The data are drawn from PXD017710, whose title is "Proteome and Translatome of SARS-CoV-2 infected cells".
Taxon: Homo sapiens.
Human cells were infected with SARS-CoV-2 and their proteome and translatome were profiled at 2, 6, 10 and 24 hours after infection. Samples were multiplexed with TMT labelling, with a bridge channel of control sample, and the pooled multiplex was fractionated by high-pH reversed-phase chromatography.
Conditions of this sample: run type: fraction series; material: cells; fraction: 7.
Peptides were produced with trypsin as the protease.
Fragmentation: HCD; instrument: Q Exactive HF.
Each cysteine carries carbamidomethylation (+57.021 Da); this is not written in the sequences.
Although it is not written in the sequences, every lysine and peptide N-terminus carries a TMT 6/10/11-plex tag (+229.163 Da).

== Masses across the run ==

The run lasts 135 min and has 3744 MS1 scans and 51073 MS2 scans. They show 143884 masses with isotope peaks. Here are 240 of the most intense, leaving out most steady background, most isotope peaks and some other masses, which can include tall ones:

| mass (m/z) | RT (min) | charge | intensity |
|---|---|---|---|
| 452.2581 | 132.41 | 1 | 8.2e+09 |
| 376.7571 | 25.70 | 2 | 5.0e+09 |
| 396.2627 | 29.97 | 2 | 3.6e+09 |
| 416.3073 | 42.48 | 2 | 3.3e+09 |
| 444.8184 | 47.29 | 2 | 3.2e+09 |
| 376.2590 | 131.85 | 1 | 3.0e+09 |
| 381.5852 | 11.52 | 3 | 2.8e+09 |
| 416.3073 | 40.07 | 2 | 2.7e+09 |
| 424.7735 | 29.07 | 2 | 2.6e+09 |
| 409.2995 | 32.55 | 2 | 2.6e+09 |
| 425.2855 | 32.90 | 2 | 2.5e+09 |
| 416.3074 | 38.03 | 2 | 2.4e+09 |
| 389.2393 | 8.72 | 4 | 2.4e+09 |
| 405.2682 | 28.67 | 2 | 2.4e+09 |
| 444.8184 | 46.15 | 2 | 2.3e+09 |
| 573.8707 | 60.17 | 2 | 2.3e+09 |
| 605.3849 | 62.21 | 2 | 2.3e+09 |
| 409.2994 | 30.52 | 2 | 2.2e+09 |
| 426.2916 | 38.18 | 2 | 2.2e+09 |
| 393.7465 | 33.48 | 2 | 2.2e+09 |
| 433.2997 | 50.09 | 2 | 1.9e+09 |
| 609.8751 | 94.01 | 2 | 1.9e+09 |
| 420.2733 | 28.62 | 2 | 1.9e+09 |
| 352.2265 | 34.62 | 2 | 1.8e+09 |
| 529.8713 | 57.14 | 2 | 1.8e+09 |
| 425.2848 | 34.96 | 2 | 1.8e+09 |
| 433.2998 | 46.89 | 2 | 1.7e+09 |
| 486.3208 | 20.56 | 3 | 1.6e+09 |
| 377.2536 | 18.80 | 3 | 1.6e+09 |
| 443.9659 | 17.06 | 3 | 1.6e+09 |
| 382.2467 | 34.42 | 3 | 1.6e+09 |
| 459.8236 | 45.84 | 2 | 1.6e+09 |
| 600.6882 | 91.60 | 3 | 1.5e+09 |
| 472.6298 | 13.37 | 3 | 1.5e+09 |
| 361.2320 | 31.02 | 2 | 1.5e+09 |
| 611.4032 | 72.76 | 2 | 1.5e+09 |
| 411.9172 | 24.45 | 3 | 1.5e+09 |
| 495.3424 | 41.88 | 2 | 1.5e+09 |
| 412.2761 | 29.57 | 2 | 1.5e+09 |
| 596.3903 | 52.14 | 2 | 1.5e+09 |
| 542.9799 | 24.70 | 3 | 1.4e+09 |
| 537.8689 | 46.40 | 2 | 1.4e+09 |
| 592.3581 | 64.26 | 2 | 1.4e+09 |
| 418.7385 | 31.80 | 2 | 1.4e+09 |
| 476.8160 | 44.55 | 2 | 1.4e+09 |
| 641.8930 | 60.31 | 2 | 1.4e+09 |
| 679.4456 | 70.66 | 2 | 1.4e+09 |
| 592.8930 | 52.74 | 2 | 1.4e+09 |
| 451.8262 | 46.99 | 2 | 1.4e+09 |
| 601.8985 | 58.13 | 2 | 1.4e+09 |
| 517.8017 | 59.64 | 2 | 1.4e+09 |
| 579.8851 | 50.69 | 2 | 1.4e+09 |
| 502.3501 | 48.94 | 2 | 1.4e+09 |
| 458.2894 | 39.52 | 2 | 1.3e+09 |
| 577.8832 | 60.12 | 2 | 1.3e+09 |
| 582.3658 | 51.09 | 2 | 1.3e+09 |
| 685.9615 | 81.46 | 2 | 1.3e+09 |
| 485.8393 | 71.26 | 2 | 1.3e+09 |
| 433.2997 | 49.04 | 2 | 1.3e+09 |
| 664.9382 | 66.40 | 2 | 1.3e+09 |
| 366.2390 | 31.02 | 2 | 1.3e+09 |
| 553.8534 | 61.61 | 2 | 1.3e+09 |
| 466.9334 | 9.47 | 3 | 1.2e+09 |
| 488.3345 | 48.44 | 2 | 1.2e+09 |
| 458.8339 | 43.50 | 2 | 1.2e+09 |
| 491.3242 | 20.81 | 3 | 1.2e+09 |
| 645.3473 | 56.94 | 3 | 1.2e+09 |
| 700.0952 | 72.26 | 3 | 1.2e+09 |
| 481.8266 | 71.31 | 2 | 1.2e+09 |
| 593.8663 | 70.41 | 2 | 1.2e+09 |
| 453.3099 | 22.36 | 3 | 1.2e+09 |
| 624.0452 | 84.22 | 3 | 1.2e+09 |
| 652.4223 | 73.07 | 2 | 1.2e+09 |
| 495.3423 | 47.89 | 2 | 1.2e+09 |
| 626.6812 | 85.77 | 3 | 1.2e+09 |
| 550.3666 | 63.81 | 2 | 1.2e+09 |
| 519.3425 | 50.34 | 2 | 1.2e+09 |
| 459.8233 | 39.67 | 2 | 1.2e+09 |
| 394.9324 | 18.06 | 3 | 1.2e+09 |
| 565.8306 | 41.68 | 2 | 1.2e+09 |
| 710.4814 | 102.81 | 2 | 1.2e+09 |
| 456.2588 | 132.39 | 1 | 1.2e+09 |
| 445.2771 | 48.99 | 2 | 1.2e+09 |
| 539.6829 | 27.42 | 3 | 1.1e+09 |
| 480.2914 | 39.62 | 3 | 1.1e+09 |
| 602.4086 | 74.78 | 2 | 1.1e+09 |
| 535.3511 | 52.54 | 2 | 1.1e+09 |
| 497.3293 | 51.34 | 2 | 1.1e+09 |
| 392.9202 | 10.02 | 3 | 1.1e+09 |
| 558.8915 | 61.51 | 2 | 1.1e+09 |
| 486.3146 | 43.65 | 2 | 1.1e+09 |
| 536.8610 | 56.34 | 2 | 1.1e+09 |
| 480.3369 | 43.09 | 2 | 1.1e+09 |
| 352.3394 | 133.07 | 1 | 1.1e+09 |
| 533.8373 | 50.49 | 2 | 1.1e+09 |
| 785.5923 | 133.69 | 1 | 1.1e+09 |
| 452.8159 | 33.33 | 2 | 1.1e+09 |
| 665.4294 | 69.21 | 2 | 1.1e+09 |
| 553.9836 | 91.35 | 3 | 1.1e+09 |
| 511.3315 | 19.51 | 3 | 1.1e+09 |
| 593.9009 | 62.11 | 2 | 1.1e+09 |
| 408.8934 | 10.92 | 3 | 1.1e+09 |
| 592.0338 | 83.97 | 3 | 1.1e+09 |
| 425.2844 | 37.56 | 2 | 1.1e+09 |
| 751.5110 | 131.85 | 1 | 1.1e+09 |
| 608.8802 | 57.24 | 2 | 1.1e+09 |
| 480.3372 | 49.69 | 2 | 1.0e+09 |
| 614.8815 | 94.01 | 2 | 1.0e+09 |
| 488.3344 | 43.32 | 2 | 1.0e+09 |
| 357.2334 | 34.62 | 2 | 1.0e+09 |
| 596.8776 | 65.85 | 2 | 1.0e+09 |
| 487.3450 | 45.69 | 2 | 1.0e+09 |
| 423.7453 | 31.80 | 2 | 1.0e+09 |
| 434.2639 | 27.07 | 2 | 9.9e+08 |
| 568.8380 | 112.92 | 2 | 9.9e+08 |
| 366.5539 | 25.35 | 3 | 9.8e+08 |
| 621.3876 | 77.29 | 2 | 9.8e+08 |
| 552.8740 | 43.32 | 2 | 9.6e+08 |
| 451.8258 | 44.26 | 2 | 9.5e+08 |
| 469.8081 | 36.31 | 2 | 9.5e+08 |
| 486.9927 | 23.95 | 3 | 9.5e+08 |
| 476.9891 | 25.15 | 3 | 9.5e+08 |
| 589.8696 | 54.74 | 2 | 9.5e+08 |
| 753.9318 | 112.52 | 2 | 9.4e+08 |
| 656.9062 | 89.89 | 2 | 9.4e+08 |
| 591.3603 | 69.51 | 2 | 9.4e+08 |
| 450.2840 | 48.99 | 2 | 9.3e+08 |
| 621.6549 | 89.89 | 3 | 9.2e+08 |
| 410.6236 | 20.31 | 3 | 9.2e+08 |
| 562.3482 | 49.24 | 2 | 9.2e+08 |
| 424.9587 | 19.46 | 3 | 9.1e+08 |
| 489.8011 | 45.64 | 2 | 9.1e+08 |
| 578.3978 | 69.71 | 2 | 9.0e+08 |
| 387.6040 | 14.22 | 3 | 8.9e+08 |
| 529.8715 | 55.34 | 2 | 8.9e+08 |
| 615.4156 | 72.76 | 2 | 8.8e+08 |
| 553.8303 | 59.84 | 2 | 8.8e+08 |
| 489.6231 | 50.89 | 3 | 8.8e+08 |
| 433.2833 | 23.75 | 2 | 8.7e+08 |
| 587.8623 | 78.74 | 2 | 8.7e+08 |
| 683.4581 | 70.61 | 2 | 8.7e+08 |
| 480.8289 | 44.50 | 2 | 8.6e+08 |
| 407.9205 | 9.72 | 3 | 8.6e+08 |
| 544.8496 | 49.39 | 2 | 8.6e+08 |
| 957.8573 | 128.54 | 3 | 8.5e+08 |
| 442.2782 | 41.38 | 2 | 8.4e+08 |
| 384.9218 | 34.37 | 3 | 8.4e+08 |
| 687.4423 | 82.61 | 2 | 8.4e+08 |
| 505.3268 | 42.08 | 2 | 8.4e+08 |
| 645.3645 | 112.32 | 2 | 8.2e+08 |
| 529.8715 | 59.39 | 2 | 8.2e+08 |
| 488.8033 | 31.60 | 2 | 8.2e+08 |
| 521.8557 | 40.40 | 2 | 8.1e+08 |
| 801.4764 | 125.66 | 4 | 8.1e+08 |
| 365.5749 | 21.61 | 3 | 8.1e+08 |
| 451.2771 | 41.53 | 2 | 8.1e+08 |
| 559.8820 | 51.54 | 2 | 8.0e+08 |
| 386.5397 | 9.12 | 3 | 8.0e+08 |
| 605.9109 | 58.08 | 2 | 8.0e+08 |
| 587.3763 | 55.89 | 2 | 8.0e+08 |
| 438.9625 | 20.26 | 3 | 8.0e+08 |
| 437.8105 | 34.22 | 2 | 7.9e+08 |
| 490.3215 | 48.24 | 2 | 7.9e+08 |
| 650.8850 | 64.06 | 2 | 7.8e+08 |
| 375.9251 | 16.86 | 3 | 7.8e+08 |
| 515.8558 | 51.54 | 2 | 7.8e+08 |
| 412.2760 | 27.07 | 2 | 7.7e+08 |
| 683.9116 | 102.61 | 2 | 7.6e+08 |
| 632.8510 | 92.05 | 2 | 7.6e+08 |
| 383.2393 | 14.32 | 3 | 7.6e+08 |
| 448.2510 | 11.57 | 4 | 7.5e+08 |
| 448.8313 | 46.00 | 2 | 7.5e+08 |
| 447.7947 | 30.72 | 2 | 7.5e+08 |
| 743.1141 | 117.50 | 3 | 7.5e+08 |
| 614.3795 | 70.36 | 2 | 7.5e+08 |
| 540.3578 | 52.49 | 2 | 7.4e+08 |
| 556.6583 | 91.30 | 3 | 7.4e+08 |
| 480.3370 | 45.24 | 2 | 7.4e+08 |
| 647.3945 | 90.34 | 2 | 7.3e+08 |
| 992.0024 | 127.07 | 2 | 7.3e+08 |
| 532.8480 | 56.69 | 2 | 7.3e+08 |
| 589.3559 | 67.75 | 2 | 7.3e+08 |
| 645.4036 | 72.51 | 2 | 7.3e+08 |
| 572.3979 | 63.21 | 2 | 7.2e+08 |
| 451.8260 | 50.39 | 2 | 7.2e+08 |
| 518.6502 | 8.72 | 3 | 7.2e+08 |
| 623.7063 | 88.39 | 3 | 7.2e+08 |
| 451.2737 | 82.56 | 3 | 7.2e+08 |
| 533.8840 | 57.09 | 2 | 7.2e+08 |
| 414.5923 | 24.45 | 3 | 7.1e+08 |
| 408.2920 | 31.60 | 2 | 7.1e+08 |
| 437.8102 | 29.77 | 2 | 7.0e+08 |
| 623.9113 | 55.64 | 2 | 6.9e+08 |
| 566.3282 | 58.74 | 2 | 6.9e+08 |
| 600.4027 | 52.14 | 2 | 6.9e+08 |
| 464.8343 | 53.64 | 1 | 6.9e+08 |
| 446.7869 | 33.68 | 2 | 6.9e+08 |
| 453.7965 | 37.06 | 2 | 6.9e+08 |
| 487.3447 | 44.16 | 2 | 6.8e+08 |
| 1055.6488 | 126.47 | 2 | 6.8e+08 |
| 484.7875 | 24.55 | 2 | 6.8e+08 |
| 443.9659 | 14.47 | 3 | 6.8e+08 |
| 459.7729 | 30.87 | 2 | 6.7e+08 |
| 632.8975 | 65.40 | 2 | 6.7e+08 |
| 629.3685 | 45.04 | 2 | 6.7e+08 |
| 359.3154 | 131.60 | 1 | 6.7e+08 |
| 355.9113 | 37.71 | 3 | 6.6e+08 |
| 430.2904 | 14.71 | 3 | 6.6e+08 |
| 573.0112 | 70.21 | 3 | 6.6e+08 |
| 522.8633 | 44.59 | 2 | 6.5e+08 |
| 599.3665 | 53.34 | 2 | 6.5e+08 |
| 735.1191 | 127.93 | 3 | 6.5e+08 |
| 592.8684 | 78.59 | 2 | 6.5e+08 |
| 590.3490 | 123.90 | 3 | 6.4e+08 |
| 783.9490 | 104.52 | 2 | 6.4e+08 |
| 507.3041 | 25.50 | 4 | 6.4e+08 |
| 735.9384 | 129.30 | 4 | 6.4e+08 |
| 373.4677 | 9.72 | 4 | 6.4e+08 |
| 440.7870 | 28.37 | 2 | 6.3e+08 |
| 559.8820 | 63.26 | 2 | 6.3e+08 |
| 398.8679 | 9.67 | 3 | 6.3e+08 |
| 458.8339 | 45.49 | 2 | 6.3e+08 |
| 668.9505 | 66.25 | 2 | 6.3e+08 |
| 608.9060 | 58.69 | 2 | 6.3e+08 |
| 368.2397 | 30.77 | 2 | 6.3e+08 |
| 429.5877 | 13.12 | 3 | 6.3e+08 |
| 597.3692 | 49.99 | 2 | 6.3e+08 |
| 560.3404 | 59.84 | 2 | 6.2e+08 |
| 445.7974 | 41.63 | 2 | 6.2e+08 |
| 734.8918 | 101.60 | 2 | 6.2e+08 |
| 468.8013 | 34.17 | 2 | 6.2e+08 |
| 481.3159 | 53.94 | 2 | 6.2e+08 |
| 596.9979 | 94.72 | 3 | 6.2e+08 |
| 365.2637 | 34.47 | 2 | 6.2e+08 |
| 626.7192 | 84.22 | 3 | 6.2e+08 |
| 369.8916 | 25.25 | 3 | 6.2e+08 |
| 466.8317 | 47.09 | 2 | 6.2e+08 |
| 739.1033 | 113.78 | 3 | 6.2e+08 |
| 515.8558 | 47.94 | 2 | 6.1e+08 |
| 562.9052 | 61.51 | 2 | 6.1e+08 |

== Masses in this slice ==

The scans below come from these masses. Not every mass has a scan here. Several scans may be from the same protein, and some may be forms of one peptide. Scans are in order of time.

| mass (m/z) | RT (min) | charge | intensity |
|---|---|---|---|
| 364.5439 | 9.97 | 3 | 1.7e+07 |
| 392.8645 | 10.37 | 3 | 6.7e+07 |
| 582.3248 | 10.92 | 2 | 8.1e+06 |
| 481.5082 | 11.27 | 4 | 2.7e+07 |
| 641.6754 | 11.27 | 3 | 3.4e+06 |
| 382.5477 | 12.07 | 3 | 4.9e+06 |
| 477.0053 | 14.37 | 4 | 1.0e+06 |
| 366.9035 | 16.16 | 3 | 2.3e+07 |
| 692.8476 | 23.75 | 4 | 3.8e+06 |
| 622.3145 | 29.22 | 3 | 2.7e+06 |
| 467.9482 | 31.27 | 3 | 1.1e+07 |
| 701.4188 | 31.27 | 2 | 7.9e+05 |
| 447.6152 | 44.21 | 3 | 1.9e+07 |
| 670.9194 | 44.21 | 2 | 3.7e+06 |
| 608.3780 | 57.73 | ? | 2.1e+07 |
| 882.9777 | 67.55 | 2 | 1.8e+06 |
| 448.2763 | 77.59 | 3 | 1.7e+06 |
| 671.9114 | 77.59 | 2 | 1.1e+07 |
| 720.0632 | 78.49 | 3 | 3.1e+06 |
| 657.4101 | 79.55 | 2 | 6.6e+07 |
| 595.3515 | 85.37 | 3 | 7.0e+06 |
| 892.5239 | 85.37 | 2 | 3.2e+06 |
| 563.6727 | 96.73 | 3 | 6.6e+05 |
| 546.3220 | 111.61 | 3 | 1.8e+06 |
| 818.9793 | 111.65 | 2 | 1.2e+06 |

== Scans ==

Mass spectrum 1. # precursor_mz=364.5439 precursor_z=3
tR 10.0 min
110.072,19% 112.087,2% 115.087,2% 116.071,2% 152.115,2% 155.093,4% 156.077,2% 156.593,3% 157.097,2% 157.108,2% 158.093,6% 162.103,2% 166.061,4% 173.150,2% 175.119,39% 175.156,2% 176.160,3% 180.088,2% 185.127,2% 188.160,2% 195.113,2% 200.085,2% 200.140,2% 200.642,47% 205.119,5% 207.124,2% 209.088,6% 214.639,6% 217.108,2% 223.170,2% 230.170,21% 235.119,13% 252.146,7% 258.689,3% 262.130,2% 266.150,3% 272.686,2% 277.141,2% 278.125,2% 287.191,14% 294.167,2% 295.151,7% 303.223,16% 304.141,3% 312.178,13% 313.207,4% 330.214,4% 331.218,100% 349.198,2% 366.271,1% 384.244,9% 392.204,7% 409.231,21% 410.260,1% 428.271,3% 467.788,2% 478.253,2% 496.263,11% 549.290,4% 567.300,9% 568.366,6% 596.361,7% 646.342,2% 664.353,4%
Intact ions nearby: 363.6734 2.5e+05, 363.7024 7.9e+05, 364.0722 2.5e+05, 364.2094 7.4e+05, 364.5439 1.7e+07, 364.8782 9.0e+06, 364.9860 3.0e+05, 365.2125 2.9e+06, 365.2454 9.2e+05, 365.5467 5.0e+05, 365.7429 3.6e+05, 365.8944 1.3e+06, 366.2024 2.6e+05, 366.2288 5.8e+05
Fragment assignments:
175.119  y1
312.178  y2
156.593  y2(2+)
409.231  y3
205.119  y3(2+)
496.263  y4
567.300  y5
664.353  y6
331.218  b1
428.271  b2
596.361  b4
157.108  y1-18
158.093  y1-17
294.167  y2-18
295.151  y2-17
392.204  y3-17
478.253  y4-18
549.290  y5-18
646.342  y6-18
410.260  b2-18
303.223  a1
568.366  a4
195.113  internal PP
207.124  internal PH-28
235.119  internal PH
266.150  internal PPA
110.072  imm H
112.087  imm R-17
230.170  tag ion
Assignment: TPPASPHR [very strong]
Protein: Sickle tail protein homolog (KIAA1217, Q5T5P2)

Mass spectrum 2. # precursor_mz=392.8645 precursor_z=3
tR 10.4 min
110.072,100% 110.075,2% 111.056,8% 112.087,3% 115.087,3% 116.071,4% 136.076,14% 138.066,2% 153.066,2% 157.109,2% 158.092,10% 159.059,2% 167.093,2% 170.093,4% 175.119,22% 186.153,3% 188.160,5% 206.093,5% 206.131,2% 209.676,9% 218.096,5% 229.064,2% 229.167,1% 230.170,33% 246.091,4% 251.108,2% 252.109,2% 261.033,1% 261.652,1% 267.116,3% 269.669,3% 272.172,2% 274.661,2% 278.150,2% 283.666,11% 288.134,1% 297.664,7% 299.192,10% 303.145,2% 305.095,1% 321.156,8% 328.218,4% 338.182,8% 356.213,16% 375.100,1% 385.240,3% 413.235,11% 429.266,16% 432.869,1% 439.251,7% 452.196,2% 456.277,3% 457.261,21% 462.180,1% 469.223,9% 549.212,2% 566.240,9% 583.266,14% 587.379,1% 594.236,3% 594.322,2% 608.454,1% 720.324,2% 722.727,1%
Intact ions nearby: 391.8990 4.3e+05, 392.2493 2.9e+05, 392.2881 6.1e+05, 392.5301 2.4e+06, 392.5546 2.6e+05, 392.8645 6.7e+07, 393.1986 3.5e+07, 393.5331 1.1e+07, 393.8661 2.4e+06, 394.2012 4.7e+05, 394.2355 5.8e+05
Fragment assignments:
175.119  y1
338.182  y2
469.223  y3
583.266  y4
720.324  y5
299.192  b1
356.213  b2
457.261  b3
594.322  b4
297.664  b4(2+)
157.109  y1-18
158.092  y1-17
321.156  y2-17
452.196  y3-17
566.240  y4-17
439.251  b3-18
328.218  a2
429.266  a3
218.096  internal NM-28
246.091  internal NM
252.109  internal HN
110.072  imm H
112.087  imm R-17
136.076  imm Y
230.170  tag ion
Assignment: S[Dehydrated]GTHNMYR [strong]
Protein: Large ribosomal subunit protein eL20 (RPL18A, Q02543)

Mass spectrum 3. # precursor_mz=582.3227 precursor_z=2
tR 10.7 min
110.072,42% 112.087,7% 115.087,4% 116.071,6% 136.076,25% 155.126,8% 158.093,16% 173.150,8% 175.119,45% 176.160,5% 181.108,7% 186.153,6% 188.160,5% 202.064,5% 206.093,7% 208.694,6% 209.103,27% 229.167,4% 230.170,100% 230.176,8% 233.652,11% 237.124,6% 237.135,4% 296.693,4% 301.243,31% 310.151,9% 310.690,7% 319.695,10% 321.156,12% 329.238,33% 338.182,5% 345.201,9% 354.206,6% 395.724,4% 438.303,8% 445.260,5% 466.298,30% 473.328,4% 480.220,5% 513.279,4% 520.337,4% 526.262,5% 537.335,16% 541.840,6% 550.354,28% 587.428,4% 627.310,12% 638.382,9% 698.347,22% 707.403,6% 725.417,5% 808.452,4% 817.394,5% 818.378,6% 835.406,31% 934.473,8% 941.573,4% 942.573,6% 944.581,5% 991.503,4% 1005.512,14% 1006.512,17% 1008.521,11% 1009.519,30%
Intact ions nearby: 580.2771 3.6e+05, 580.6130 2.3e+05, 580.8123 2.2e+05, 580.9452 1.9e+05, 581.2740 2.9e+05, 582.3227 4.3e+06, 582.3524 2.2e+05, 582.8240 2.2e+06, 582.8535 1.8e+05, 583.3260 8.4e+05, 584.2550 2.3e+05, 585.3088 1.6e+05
Fragment assignments:
175.119  y1
338.182  y2
526.262  y4
627.310  y5
698.347  y6
835.406  y7
329.238  b1
466.298  b2
537.335  b3
638.382  b4
319.695  b4(2+)
725.417  b5
158.093  y1-17
321.156  y2-17
817.394  y7-18
818.378  y7-17
310.690  b4-18(2+)
707.403  b5-18
354.206  b5-18(2+)
808.452  b6-18
301.243  a1
438.303  a2
181.108  internal HA-28
209.103  internal HA
310.151  internal HAT
110.072  imm H
112.087  imm R-17
136.076  imm Y
230.170  tag ion
Assignment: VHATSTYR [very strong]
Protein: Polyadenylate-binding protein-interacting protein 1 (PAIP1, Q9H074)

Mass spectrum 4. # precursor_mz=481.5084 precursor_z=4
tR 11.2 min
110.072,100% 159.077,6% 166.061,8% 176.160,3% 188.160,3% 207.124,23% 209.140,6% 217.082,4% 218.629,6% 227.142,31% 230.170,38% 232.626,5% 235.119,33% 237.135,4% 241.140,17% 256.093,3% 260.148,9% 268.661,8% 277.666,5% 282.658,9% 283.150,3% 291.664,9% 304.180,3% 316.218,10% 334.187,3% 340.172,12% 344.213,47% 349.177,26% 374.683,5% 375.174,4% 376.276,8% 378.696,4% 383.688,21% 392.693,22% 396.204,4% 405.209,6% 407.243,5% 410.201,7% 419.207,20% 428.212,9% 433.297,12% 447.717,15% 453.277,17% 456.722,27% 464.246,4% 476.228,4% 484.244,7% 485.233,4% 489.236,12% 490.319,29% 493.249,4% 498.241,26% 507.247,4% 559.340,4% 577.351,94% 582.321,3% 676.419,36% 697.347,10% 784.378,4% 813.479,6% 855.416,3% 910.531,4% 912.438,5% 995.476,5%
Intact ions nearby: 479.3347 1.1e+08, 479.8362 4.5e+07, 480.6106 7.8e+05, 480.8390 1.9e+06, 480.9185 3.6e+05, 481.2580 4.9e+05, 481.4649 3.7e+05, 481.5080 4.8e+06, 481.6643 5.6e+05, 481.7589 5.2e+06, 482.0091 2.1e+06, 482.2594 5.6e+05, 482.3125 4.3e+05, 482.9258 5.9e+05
Fragment assignments:
376.276  y1
433.297  y2
490.319  y3
577.351  y4
676.419  y5
813.479  y6
407.243  y6(2+)
910.531  y7
304.180  y7(3+)
344.213  b1
241.140  b2(2+)
582.321  b3
291.664  b3(2+)
697.347  b4
349.177  b4(2+)
784.378  b5
392.693  b5(2+)
855.416  b6
428.212  b6(2+)
912.438  b7
456.722  b7(2+)
507.247  b8(2+)
559.340  y4-18
464.246  b2-17
232.626  b2-17(2+)
282.658  b3-18(2+)
283.150  b3-17(2+)
340.172  b4-18(2+)
383.688  b5-18(2+)
419.207  b6-18(2+)
447.717  b7-18(2+)
995.476  b8-18
498.241  b8-18(2+)
316.218  a1
453.277  a2
159.077  internal SA
207.124  internal PH-28
209.140  internal HV-28
217.082  internal TD
235.119  internal PH
237.135  internal HV
334.187  internal PHV
110.072  imm H
230.170  tag ion
Assignment: NHTDSAGTPHVSGGK [very strong]
Protein: Sickle tail protein homolog (KIAA1217, Q5T5P2)

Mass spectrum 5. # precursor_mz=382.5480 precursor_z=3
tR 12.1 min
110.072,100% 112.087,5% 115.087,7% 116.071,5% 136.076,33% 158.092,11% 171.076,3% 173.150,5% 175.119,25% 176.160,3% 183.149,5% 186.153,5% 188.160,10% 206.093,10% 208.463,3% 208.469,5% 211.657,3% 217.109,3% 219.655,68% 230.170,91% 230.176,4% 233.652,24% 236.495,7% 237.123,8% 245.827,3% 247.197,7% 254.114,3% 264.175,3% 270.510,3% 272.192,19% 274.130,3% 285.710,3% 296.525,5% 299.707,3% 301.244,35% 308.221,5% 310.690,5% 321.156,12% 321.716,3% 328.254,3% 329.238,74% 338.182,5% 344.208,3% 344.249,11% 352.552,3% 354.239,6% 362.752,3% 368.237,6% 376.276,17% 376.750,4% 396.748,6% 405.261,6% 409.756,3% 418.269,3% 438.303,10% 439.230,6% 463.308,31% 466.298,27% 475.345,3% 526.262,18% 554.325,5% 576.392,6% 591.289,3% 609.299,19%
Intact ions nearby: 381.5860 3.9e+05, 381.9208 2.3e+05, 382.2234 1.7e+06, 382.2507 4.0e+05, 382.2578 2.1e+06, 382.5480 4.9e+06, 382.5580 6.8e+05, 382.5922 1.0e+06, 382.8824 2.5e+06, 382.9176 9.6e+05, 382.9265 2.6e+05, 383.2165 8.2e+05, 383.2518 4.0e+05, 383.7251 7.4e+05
Relative to scan 3, this peptide measures about 18.01 Da lighter. Shared peaks include that scan's b1, b2, y1, y2 and y4. Moved by the same mass, divided by the ion's charge: that scan's b4(2+) to 310.690, y5 to 609.299.
Fragment assignments:
175.119  y1
338.182  y2
439.230  y3
526.262  y4
609.299  y5
329.238  b1
466.298  b2
233.652  b2(2+)
310.690  b4(2+)
158.092  y1-17
321.156  y2-17
591.289  y5-18
301.244  a1
438.303  a2
171.076  internal T[Dehydrated]S
110.072  imm H
112.087  imm R-17
136.076  imm Y
230.170  tag ion
Assignment: VHAT[Dehydrated]STYR [strong]
Protein: Polyadenylate-binding protein-interacting protein 1 (PAIP1, Q9H074)

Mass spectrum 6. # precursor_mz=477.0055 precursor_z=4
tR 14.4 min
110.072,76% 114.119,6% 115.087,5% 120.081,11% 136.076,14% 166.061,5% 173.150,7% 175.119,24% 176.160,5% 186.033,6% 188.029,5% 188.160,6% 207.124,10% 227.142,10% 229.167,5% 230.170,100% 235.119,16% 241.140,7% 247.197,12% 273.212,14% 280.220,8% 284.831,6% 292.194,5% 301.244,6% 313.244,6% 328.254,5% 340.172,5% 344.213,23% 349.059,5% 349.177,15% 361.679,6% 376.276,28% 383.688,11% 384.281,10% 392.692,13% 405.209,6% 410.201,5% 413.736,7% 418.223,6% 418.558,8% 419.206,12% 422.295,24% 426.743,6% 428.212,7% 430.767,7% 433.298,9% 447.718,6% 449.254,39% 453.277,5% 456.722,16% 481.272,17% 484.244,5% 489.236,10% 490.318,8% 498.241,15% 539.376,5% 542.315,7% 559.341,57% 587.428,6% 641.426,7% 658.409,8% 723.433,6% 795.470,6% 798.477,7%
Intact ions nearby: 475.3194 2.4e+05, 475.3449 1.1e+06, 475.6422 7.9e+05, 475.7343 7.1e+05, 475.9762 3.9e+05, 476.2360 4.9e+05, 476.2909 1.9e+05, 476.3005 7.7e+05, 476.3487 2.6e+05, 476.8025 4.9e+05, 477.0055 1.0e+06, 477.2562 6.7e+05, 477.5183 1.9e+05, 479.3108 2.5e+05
Compared with scan 4, this peptide measures about 18.01 Da lighter. The peaks in common include that scan's b2(2+), b4(2+), b5(2+), b6(2+), b7(2+), y1, y2 and y3. Shifted by that mass: that scan's y4 to 559.341, y5 to 658.409, y6 to 795.470.
Fragment assignments:
376.276  y1
433.298  y2
490.318  y3
559.341  y4
658.409  y5
795.470  y6
344.213  b1
481.272  b2
241.140  b2(2+)
349.177  b4(2+)
392.692  b5(2+)
428.212  b6(2+)
456.722  b7(2+)
542.315  y4-17
340.172  b4-18(2+)
383.688  b5-18(2+)
419.206  b6-18(2+)
447.718  b7-18(2+)
498.241  b8-18(2+)
453.277  a2
207.124  internal PH-28
235.119  internal PH
110.072  imm H
230.170  tag ion
Assignment: NHTDSAGTPHVS[Dehydrated]GGK [strong]
Protein: Sickle tail protein homolog (KIAA1217, Q5T5P2)

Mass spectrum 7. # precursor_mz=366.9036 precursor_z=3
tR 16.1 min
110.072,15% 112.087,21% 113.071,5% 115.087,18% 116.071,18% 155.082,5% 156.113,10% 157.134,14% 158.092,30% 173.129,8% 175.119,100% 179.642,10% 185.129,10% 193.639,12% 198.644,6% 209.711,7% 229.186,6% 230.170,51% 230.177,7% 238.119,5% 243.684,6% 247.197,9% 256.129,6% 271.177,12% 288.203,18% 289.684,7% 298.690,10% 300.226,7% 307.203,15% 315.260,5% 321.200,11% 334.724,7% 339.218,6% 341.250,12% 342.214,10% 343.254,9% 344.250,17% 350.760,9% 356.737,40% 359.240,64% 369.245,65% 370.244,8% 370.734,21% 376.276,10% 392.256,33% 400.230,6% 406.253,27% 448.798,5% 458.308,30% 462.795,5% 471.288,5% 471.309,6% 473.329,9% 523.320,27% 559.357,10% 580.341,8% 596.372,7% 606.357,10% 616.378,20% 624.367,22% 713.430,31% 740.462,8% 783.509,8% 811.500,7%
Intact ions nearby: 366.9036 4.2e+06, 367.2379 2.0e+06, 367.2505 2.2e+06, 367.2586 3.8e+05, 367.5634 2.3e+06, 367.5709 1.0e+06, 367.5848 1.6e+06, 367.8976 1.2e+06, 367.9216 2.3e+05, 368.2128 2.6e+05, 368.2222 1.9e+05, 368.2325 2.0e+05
Fragment assignments:
175.119  y1
288.203  y2
359.240  y3
458.308  y4
559.357  y5
616.378  y6
713.430  y7
193.639  b1(2+)
321.200  b4(2+)
740.462  b5
370.734  b5(2+)
811.500  b6
406.253  b6(2+)
462.795  b7(2+)
158.092  y1-17
271.177  y2-17
342.214  y3-17
523.320  b3-17
624.367  b4-17
783.509  a6
155.082  internal PG
157.134  internal AL-28
185.129  internal AL
238.119  internal PGT-18
256.129  internal PGT
112.087  imm R-17
230.170  tag ion
Assignment: RPGTVALR [very strong]
Protein: Histone H3.2 (H3C15, Q71DI3) (or a close relative)

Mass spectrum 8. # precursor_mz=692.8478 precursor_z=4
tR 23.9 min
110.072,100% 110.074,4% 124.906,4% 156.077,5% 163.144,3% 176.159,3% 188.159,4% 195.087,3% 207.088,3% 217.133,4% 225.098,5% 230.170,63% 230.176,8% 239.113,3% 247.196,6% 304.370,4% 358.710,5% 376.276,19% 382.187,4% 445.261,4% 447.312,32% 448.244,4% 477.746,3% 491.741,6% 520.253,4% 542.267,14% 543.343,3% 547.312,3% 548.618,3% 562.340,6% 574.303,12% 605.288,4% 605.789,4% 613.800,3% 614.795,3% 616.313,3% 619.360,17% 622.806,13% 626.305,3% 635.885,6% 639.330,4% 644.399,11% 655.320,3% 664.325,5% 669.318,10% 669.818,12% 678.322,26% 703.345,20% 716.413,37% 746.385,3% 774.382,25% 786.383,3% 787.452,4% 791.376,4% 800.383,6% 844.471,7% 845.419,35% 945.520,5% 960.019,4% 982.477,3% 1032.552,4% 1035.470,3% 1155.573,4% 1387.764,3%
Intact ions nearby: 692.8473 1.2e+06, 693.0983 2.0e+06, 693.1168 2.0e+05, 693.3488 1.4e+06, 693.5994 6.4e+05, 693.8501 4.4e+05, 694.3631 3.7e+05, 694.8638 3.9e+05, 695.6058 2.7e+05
Fragment assignments:
376.276  y1
447.312  y2
562.340  y3
619.360  y4
716.413  y5
358.710  y5(2+)
787.452  y6
844.471  y7
945.520  y8
1032.552  y9
613.800  y22(4+)
445.261  b2
574.303  b3
703.345  b4
774.382  b5
845.419  b6
982.477  b7
491.741  b7(2+)
542.267  b8(2+)
678.322  b11(2+)
800.383  b13(2+)
605.288  b10-18(2+)
669.318  b11-18(2+)
791.376  b13-18(2+)
746.385  a5
207.088  internal HS-18
225.098  internal HS
239.113  internal HT
382.187  internal PFH
110.072  imm H
230.170  tag ion
605.789  b10-18(2+)+i
669.818  b11-18(2+)+i
Assignment: SQEEAAHTSGQPFHSTGAPGDAK [very strong]
Protein: Sickle tail protein homolog (KIAA1217, Q5T5P2)

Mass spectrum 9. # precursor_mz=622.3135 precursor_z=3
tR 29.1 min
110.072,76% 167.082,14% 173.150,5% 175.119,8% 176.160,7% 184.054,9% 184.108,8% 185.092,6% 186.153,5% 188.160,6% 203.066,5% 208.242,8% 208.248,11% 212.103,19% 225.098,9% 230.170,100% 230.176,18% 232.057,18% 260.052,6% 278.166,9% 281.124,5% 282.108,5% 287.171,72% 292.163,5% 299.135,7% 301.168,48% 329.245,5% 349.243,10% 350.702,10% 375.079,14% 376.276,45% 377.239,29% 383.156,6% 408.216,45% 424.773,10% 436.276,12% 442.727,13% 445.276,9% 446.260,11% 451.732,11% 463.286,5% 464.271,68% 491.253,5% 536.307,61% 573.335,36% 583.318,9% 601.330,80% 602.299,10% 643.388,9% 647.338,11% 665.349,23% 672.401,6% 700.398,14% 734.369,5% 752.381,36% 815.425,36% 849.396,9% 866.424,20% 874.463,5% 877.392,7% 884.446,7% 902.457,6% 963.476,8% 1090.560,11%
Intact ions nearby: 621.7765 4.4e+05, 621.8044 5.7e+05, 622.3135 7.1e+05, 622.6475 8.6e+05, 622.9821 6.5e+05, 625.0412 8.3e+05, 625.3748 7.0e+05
Fragment assignments:
376.276  y1
536.307  y2
665.349  y3
752.381  y4
866.424  y5
963.476  y6
377.239  b1
464.271  b2
601.330  b3
301.168  b3(2+)
700.398  b4
350.702  b4(2+)
815.425  b5
408.216  b5(2+)
902.457  b6
451.732  b6(2+)
647.338  y3-18
734.369  y4-18
849.396  y5-17
446.260  b2-18
583.318  b3-18
292.163  b3-18(2+)
884.446  b6-18
442.727  b6-18(2+)
491.253  b7-18(2+)
349.243  a1
436.276  a2
573.335  a3
672.401  a4
874.463  a6
167.082  internal SP-18
184.108  internal PN-28
185.092  internal SP
203.066  internal DS
212.103  internal PN
225.098  internal SH
281.124  internal SPN-18
299.135  internal SPN
110.072  imm H
230.170  tag ion
Assignment: FSHVDSPNSECK [very strong]
Protein: Sickle tail protein homolog (KIAA1217, Q5T5P2)

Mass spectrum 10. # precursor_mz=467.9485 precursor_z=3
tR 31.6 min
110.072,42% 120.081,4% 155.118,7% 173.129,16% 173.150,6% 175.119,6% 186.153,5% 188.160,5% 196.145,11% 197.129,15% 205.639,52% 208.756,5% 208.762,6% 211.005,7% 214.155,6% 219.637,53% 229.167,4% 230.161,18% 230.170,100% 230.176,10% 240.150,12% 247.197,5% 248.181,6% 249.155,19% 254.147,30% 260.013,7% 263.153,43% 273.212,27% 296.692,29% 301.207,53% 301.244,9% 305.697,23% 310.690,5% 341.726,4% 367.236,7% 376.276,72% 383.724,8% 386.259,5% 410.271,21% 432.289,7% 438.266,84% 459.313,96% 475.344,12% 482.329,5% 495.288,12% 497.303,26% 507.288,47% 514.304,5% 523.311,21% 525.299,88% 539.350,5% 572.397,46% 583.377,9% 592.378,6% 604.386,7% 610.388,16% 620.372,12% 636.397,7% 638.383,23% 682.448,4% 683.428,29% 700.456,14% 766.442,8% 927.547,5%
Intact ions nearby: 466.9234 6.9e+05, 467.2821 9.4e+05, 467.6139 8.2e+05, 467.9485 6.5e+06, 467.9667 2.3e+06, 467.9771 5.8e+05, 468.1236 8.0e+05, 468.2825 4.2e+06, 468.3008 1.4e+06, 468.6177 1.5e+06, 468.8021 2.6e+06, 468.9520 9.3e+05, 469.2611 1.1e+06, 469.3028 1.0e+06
Fragment assignments:
376.276  y1
523.311  y2
636.397  y3
301.207  b1
438.266  b2
219.637  b2(2+)
525.299  b3
263.153  b3(2+)
638.383  b4
766.442  b5
383.724  b5(2+)
459.313  y2-64
572.397  y3-64
700.456  y4-64
507.288  b3-18
254.147  b3-18(2+)
620.372  b4-18
310.690  b4-18(2+)
273.212  a1
410.271  a2
497.303  a3
610.388  a4
110.072  imm H
230.170  tag ion
Assignment: AHSIQIM[Oxidation]K [very strong]
Protein: Large ribosomal subunit protein eL20 (RPL18A, Q02543)

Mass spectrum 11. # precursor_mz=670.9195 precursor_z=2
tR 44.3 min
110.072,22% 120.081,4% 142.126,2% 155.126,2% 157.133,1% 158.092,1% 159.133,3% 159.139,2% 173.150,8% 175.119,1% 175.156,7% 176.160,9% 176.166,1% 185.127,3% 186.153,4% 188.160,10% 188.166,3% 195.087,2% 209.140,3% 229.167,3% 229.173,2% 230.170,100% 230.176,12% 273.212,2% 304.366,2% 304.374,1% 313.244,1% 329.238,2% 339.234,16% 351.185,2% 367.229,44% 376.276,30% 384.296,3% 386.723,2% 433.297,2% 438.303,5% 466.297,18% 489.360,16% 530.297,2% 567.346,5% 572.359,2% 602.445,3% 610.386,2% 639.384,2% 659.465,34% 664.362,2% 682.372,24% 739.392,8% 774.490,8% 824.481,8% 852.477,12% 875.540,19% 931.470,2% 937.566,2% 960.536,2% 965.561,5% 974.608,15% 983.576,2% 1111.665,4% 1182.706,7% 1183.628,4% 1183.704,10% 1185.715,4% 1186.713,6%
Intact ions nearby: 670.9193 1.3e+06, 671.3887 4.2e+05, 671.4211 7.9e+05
Fragment assignments:
376.276  y1
489.360  y2
602.445  y3
659.465  y4
774.490  y5
875.540  y6
974.608  y7
367.229  b1
466.297  b2
567.346  b3
682.372  b4
739.392  b5
852.477  b6
965.561  b7
664.362  b4-18
339.234  a1
438.303  a2
824.481  a6
937.566  a7
110.072  imm H
230.170  tag ion
Assignment: HVTDGLLK [very strong]
Protein: Sickle tail protein homolog (KIAA1217, Q5T5P2)

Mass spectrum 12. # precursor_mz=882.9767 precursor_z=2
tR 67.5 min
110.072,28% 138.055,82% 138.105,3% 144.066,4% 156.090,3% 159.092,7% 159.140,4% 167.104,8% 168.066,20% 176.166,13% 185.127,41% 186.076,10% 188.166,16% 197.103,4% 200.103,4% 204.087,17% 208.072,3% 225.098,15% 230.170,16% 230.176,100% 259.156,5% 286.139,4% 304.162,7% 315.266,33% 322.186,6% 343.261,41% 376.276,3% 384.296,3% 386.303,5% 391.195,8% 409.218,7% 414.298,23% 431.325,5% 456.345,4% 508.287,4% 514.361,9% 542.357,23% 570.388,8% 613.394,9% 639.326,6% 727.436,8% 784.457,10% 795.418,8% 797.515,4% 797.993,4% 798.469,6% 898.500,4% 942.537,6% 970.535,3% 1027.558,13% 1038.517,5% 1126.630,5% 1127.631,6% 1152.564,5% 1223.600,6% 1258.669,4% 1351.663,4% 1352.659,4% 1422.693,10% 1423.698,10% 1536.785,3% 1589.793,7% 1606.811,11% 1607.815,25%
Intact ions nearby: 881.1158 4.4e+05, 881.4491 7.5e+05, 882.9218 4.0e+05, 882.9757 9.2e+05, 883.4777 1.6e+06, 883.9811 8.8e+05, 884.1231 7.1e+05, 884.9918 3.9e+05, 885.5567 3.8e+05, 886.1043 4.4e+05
Fragment assignments: no ion series assigned
Assignment: unassigned

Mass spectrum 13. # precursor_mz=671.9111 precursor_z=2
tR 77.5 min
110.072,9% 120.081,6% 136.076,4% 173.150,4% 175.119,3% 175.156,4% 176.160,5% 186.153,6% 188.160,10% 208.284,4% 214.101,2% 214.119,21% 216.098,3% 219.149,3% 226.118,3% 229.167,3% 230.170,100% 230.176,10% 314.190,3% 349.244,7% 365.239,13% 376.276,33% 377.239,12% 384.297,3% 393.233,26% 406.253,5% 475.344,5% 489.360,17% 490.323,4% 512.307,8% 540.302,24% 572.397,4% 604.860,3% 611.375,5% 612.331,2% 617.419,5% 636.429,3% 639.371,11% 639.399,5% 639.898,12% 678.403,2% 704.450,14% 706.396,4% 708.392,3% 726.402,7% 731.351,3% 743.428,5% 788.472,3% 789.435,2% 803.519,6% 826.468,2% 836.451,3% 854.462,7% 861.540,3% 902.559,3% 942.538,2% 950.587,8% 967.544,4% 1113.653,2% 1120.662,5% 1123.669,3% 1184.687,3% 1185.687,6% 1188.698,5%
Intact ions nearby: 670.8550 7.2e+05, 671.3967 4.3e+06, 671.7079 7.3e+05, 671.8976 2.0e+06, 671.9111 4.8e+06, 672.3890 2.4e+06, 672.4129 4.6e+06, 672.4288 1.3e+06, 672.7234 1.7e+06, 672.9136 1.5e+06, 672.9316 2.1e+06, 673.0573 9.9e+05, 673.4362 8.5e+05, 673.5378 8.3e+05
Fragment assignments:
376.276  y1
489.360  y2
617.419  y3
704.450  y4
803.519  y5
950.587  y6
393.233  b1
540.302  b2
639.371  b3
726.402  b4
854.462  b5
967.544  b6
708.392  b4-18
836.451  b5-18
365.239  a1
512.307  a2
611.375  a3
826.468  a5
120.081  imm F
136.076  imm Y
230.170  tag ion
Assignment: YFVSQLK [very strong]
Protein: Large ribosomal subunit protein eL20 (RPL18A, Q02543)

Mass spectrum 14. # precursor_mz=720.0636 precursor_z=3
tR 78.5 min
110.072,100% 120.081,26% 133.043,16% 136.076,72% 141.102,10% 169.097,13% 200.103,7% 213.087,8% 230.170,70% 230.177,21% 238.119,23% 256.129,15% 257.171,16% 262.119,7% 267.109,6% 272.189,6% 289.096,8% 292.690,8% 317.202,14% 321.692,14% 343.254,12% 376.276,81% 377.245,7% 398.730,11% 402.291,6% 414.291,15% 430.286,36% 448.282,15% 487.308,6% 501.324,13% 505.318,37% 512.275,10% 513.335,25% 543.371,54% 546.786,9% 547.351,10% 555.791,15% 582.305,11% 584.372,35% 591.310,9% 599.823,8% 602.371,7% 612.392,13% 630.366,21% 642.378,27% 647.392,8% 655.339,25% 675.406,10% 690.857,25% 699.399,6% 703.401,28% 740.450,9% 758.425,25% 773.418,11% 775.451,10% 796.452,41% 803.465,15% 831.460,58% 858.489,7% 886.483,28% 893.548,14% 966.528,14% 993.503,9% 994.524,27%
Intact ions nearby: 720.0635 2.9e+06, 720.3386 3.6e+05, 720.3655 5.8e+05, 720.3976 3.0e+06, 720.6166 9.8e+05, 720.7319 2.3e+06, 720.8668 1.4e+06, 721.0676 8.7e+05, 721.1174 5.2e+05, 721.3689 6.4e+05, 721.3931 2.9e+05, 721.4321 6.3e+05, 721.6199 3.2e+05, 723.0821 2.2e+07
Fragment assignments:
376.276  y1
513.335  y2
257.171  y2(2+)
584.372  y3
292.690  y3(2+)
699.399  y4
796.452  y5
398.730  y5(2+)
317.202  b1
430.286  b2
543.371  b3
703.401  b4
831.460  b5
994.524  b6
402.291  a2
675.406  a4
803.465  a5
966.528  a6
141.102  internal PA-28
169.097  internal PA
213.087  internal PD
238.119  internal PAS-18
256.129  internal PAS
289.096  internal CQ
110.072  imm H
133.043  imm C(cam)
136.076  imm Y
230.170  tag ion
Assignment: SILCQYPASLPDAHK [very strong]
Protein: HAUS augmin-like complex subunit 6 (HAUS6, Q7Z4H7)

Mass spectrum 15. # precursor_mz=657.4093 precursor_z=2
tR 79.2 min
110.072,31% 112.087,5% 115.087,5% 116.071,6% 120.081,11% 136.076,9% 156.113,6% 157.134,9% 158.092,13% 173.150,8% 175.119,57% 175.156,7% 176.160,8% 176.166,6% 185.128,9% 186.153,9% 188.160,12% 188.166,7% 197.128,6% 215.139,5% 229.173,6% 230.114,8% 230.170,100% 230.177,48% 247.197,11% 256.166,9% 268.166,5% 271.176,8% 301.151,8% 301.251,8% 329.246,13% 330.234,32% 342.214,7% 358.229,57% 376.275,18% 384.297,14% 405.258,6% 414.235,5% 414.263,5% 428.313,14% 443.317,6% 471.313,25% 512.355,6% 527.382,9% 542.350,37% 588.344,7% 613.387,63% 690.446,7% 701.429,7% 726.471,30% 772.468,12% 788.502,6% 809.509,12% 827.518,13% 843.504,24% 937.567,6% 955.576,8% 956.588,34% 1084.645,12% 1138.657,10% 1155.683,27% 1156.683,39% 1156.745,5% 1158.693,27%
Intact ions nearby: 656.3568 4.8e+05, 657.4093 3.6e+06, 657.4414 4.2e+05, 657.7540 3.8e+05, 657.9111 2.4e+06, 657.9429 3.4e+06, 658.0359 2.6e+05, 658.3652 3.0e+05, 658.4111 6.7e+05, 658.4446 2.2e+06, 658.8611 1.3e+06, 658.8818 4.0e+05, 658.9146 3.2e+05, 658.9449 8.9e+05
Fragment assignments:
175.119  y1
588.344  y5
701.429  y6
772.468  y7
843.504  y8
956.588  y9
358.229  b1
471.313  b2
542.350  b3
613.387  b4
726.471  b5
827.518  b6
955.576  b7
158.092  y1-17
271.176  y2-17
342.214  y3-17
809.509  b6-18
937.567  b7-18
330.234  a1
443.317  a2
157.134  internal LA-28
185.128  internal LA
197.128  internal LT-18
215.139  internal LT
230.114  internal TQ
256.166  internal LAA
301.151  internal TQA
414.235  internal ALTQ
112.087  imm R-17
230.170  tag ion
Assignment: QLAALTQAIR [very strong]
Protein: Sickle tail protein homolog (KIAA1217, Q5T5P2)

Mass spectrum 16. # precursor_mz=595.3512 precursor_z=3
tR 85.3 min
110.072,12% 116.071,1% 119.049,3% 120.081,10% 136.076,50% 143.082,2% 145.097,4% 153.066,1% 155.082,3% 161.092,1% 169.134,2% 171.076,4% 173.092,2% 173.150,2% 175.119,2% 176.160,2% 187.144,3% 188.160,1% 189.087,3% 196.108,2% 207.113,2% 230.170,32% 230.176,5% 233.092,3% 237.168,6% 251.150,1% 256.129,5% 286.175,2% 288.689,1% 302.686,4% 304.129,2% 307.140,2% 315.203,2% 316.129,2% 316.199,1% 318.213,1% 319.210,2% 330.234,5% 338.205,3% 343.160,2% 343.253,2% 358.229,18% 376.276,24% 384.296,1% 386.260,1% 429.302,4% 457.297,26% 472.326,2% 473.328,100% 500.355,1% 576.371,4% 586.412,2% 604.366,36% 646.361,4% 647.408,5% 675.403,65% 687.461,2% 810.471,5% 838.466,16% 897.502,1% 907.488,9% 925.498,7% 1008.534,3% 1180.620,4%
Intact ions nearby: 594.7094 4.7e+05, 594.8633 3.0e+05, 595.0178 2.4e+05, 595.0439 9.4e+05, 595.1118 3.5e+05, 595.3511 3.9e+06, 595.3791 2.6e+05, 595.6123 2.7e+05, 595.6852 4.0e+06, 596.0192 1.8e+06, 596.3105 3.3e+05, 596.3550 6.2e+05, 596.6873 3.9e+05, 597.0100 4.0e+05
Fragment assignments:
376.276  y1
473.328  y2
237.168  y2(2+)
586.412  y3
687.461  y4
358.229  b1
457.297  b2
604.366  b3
675.403  b4
838.466  b5
925.498  b6
907.488  b6-18
1008.534  b7-18
1180.620  b9-18
330.234  a1
429.302  a2
576.371  a3
647.408  a4
810.471  a5
897.502  a6
145.097  internal TA-28
155.082  internal TA-18
161.092  internal ST-28
171.076  internal ST-18
173.092  internal TA
189.087  internal ST
286.175  internal ATI
120.081  imm F
136.076  imm Y
230.170  tag ion
Assignment: QVFAYSTATIPK [very strong]
Protein: Sickle tail protein homolog (KIAA1217, Q5T5P2)

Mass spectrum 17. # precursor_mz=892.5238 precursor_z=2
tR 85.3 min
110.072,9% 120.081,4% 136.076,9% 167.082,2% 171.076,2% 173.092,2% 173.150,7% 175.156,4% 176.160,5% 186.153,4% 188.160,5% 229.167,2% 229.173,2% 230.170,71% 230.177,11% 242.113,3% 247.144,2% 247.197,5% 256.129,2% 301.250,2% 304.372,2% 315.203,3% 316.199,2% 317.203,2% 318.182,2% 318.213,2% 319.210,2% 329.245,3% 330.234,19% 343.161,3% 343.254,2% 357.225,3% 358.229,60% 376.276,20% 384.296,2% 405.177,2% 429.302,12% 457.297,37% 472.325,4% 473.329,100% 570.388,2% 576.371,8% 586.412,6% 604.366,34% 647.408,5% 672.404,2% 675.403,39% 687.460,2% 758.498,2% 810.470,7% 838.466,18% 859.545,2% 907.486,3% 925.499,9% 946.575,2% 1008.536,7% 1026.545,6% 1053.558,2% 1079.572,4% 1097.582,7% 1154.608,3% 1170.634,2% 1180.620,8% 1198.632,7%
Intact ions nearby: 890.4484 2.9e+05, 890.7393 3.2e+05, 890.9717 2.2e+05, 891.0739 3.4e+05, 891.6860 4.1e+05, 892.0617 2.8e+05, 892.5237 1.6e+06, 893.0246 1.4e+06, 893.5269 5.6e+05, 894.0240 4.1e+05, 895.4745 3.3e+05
The same neutral mass as scan 16, in a different charge state and at about the same time. Recurring here: scan 16's b3, b4, b5, b6, y1, y2, y3 and y4.
Fragment assignments:
376.276  y1
473.329  y2
586.412  y3
687.460  y4
758.498  y5
859.545  y6
946.575  y7
358.229  b1
457.297  b2
604.366  b3
675.403  b4
838.466  b5
925.499  b6
1026.545  b7
1097.582  b8
1198.632  b9
907.486  b6-18
1008.536  b7-18
1079.572  b8-18
1180.620  b9-18
330.234  a1
429.302  a2
576.371  a3
647.408  a4
810.470  a5
1170.634  a9
173.092  internal TA
247.144  internal VF
318.182  internal VFA
120.081  imm F
136.076  imm Y
230.170  tag ion
Assignment: QVFAYSTATIPK [very strong]
Protein: Sickle tail protein homolog (KIAA1217, Q5T5P2)

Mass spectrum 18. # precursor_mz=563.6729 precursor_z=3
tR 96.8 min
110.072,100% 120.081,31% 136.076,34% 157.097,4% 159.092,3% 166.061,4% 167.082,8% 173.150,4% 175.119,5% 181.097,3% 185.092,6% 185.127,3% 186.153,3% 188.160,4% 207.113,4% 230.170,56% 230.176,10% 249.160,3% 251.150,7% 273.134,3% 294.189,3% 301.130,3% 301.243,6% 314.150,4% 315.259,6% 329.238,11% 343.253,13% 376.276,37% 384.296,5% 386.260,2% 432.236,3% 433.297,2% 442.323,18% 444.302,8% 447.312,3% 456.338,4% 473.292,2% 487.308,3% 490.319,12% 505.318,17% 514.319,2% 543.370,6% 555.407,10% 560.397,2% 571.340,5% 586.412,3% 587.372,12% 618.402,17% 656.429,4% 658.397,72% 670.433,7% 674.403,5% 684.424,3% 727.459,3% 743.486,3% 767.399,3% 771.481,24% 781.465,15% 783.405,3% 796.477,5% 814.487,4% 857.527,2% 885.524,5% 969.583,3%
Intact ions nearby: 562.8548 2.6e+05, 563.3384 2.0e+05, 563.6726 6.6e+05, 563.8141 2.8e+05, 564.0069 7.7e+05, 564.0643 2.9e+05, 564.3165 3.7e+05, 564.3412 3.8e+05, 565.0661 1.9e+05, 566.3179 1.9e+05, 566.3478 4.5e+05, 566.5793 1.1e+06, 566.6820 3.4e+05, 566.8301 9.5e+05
Fragment assignments:
376.276  y1
505.318  y2
618.402  y3
781.465  y4
343.253  b1
444.302  b2
543.370  b3
658.397  b4
771.481  b5
487.308  y2-18
315.259  a1
743.486  a5
251.150  internal LH
273.134  internal HY-28
301.130  internal HY
110.072  imm H
136.076  imm Y
230.170  tag ion
Assignment: LTVDLHYLEK [very strong]
Protein: HAUS augmin-like complex subunit 6 (HAUS6, Q7Z4H7)

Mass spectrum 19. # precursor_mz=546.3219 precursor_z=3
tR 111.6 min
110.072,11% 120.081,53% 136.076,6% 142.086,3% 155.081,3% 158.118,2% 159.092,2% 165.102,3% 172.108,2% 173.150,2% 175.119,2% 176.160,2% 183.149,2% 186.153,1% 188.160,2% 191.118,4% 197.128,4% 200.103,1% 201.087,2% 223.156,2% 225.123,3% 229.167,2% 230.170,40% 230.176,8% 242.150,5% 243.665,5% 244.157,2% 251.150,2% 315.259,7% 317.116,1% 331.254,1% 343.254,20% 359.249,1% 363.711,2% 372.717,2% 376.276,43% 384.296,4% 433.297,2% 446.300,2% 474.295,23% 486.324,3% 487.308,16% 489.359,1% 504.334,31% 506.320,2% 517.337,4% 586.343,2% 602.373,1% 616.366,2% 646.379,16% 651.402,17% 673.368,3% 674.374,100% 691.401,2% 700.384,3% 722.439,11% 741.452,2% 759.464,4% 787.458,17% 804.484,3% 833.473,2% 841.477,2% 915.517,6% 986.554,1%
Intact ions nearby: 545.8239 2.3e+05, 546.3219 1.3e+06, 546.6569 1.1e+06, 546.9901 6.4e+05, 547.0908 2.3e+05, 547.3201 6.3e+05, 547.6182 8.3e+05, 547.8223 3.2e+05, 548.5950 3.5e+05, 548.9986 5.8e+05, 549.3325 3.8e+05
Fragment assignments:
376.276  y1
504.334  y2
651.402  y3
722.439  y4
343.254  b1
474.295  b2
674.374  b4
787.458  b5
915.517  b6
986.554  b7
359.249  y1-17
486.324  y2-18
487.308  y2-17
244.157  y2-17(2+)
833.473  y5-17
315.259  a1
446.300  a2
517.337  a3
646.379  a4
759.464  a5
172.108  internal QA-28
200.103  internal QA
201.087  internal AE
242.150  internal LQ
120.081  imm F
230.170  tag ion
Assignment: IMAELQAFQK [very strong]
Protein: Sickle tail protein homolog (KIAA1217, Q5T5P2)

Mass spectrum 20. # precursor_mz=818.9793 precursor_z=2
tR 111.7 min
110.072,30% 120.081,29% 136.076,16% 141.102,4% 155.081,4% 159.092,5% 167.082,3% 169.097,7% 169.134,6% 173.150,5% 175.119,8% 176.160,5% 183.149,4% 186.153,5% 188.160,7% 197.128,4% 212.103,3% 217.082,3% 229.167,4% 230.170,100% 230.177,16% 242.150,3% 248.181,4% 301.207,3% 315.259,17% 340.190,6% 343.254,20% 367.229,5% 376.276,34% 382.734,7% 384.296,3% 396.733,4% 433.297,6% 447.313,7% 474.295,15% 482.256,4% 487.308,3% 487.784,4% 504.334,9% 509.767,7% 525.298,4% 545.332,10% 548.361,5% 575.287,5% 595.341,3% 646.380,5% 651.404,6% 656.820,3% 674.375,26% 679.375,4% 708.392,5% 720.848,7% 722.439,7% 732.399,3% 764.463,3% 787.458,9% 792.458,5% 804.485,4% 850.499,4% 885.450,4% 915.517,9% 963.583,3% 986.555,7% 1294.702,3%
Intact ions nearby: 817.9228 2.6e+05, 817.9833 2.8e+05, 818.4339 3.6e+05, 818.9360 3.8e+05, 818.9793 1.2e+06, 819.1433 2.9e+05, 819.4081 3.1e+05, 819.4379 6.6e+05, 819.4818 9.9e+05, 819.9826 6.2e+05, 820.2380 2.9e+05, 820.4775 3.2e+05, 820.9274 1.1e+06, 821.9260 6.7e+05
Same neutral mass as scan 19, at another charge and at about the same time. Shared peaks include that scan's b4, b5, b6, b7, y1, y2, y3 and y4.
Fragment assignments:
376.276  y1
504.334  y2
651.404  y3
722.439  y4
850.499  y5
963.583  y6
1294.702  y9
343.254  b1
474.295  b2
545.332  b3
674.375  b4
787.458  b5
915.517  b6
986.555  b7
487.308  y2-17
315.259  a1
646.380  a4
120.081  imm F
230.170  tag ion
Assignment: IMAELQAFQK [very strong]
Protein: Sickle tail protein homolog (KIAA1217, Q5T5P2)

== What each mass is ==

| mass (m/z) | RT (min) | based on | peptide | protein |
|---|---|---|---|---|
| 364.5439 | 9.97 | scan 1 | TPPASPHR | KIAA1217 |
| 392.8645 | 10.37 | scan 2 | S[Dehydrated]GTHNMYR | RPL18A |
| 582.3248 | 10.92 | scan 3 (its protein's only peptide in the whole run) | VHATSTYR | PAIP1 (rests on one peptide) |
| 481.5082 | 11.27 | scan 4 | NHTDSAGTPHVSGGK | KIAA1217 |
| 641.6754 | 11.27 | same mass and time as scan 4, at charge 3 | NHTDSAGTPHVSGGK | KIAA1217 |
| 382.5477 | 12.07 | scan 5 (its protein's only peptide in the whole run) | VHAT[Dehydrated]STYR | PAIP1 (rests on one peptide) |
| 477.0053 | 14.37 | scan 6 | NHTDSAGTPHVS[Dehydrated]GGK | KIAA1217 |
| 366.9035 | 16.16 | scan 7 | RPGTVALR | H3C15 (or a close relative) |
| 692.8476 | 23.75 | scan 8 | SQEEAAHTSGQPFHSTGAPGDAK | KIAA1217 |
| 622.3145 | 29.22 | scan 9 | FSHVDSPNSECK | KIAA1217 |
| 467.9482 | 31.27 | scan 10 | AHSIQIM[Oxidation]K | RPL18A |
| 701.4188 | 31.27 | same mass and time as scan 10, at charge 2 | AHSIQIM[Oxidation]K | RPL18A |
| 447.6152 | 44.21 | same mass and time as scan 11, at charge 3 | HVTDGLLK | KIAA1217 |
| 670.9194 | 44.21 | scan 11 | HVTDGLLK | KIAA1217 |
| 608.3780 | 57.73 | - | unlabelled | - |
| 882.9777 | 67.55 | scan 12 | unlabelled | - |
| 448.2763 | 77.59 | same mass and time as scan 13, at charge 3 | YFVSQLK | RPL18A |
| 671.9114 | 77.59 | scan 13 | YFVSQLK | RPL18A |
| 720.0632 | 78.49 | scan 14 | SILCQYPASLPDAHK | HAUS6 |
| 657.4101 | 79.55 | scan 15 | QLAALTQAIR | KIAA1217 |
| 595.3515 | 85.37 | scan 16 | QVFAYSTATIPK | KIAA1217 |
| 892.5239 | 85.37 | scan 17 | QVFAYSTATIPK | KIAA1217 |
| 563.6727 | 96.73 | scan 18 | LTVDLHYLEK | HAUS6 |
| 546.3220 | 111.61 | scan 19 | IMAELQAFQK | KIAA1217 |
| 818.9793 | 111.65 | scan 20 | IMAELQAFQK | KIAA1217 |

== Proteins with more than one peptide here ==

- Scans 1, 4, 6, 8, 9, 11, 15, 16, 17, 19 and 20: 8 peptides of Sickle tail protein homolog (KIAA1217, Q5T5P2). These scans cover residues 470-477, 544-555, 606-620, 820-827, 851-873, 1133-1142, 1546-1557 and 1581-1590 of its 1943 residues.
- Scans 2, 10 and 13: 3 peptides of Large ribosomal subunit protein eL20 (RPL18A, Q02543). These scans cover residues 46-52, 88-95 and 121-128 of its 176 residues.
- Scans 14 and 18: 2 peptides of HAUS augmin-like complex subunit 6 (HAUS6, Q7Z4H7). These scans cover residues 330-339 and 421-435 of its 955 residues.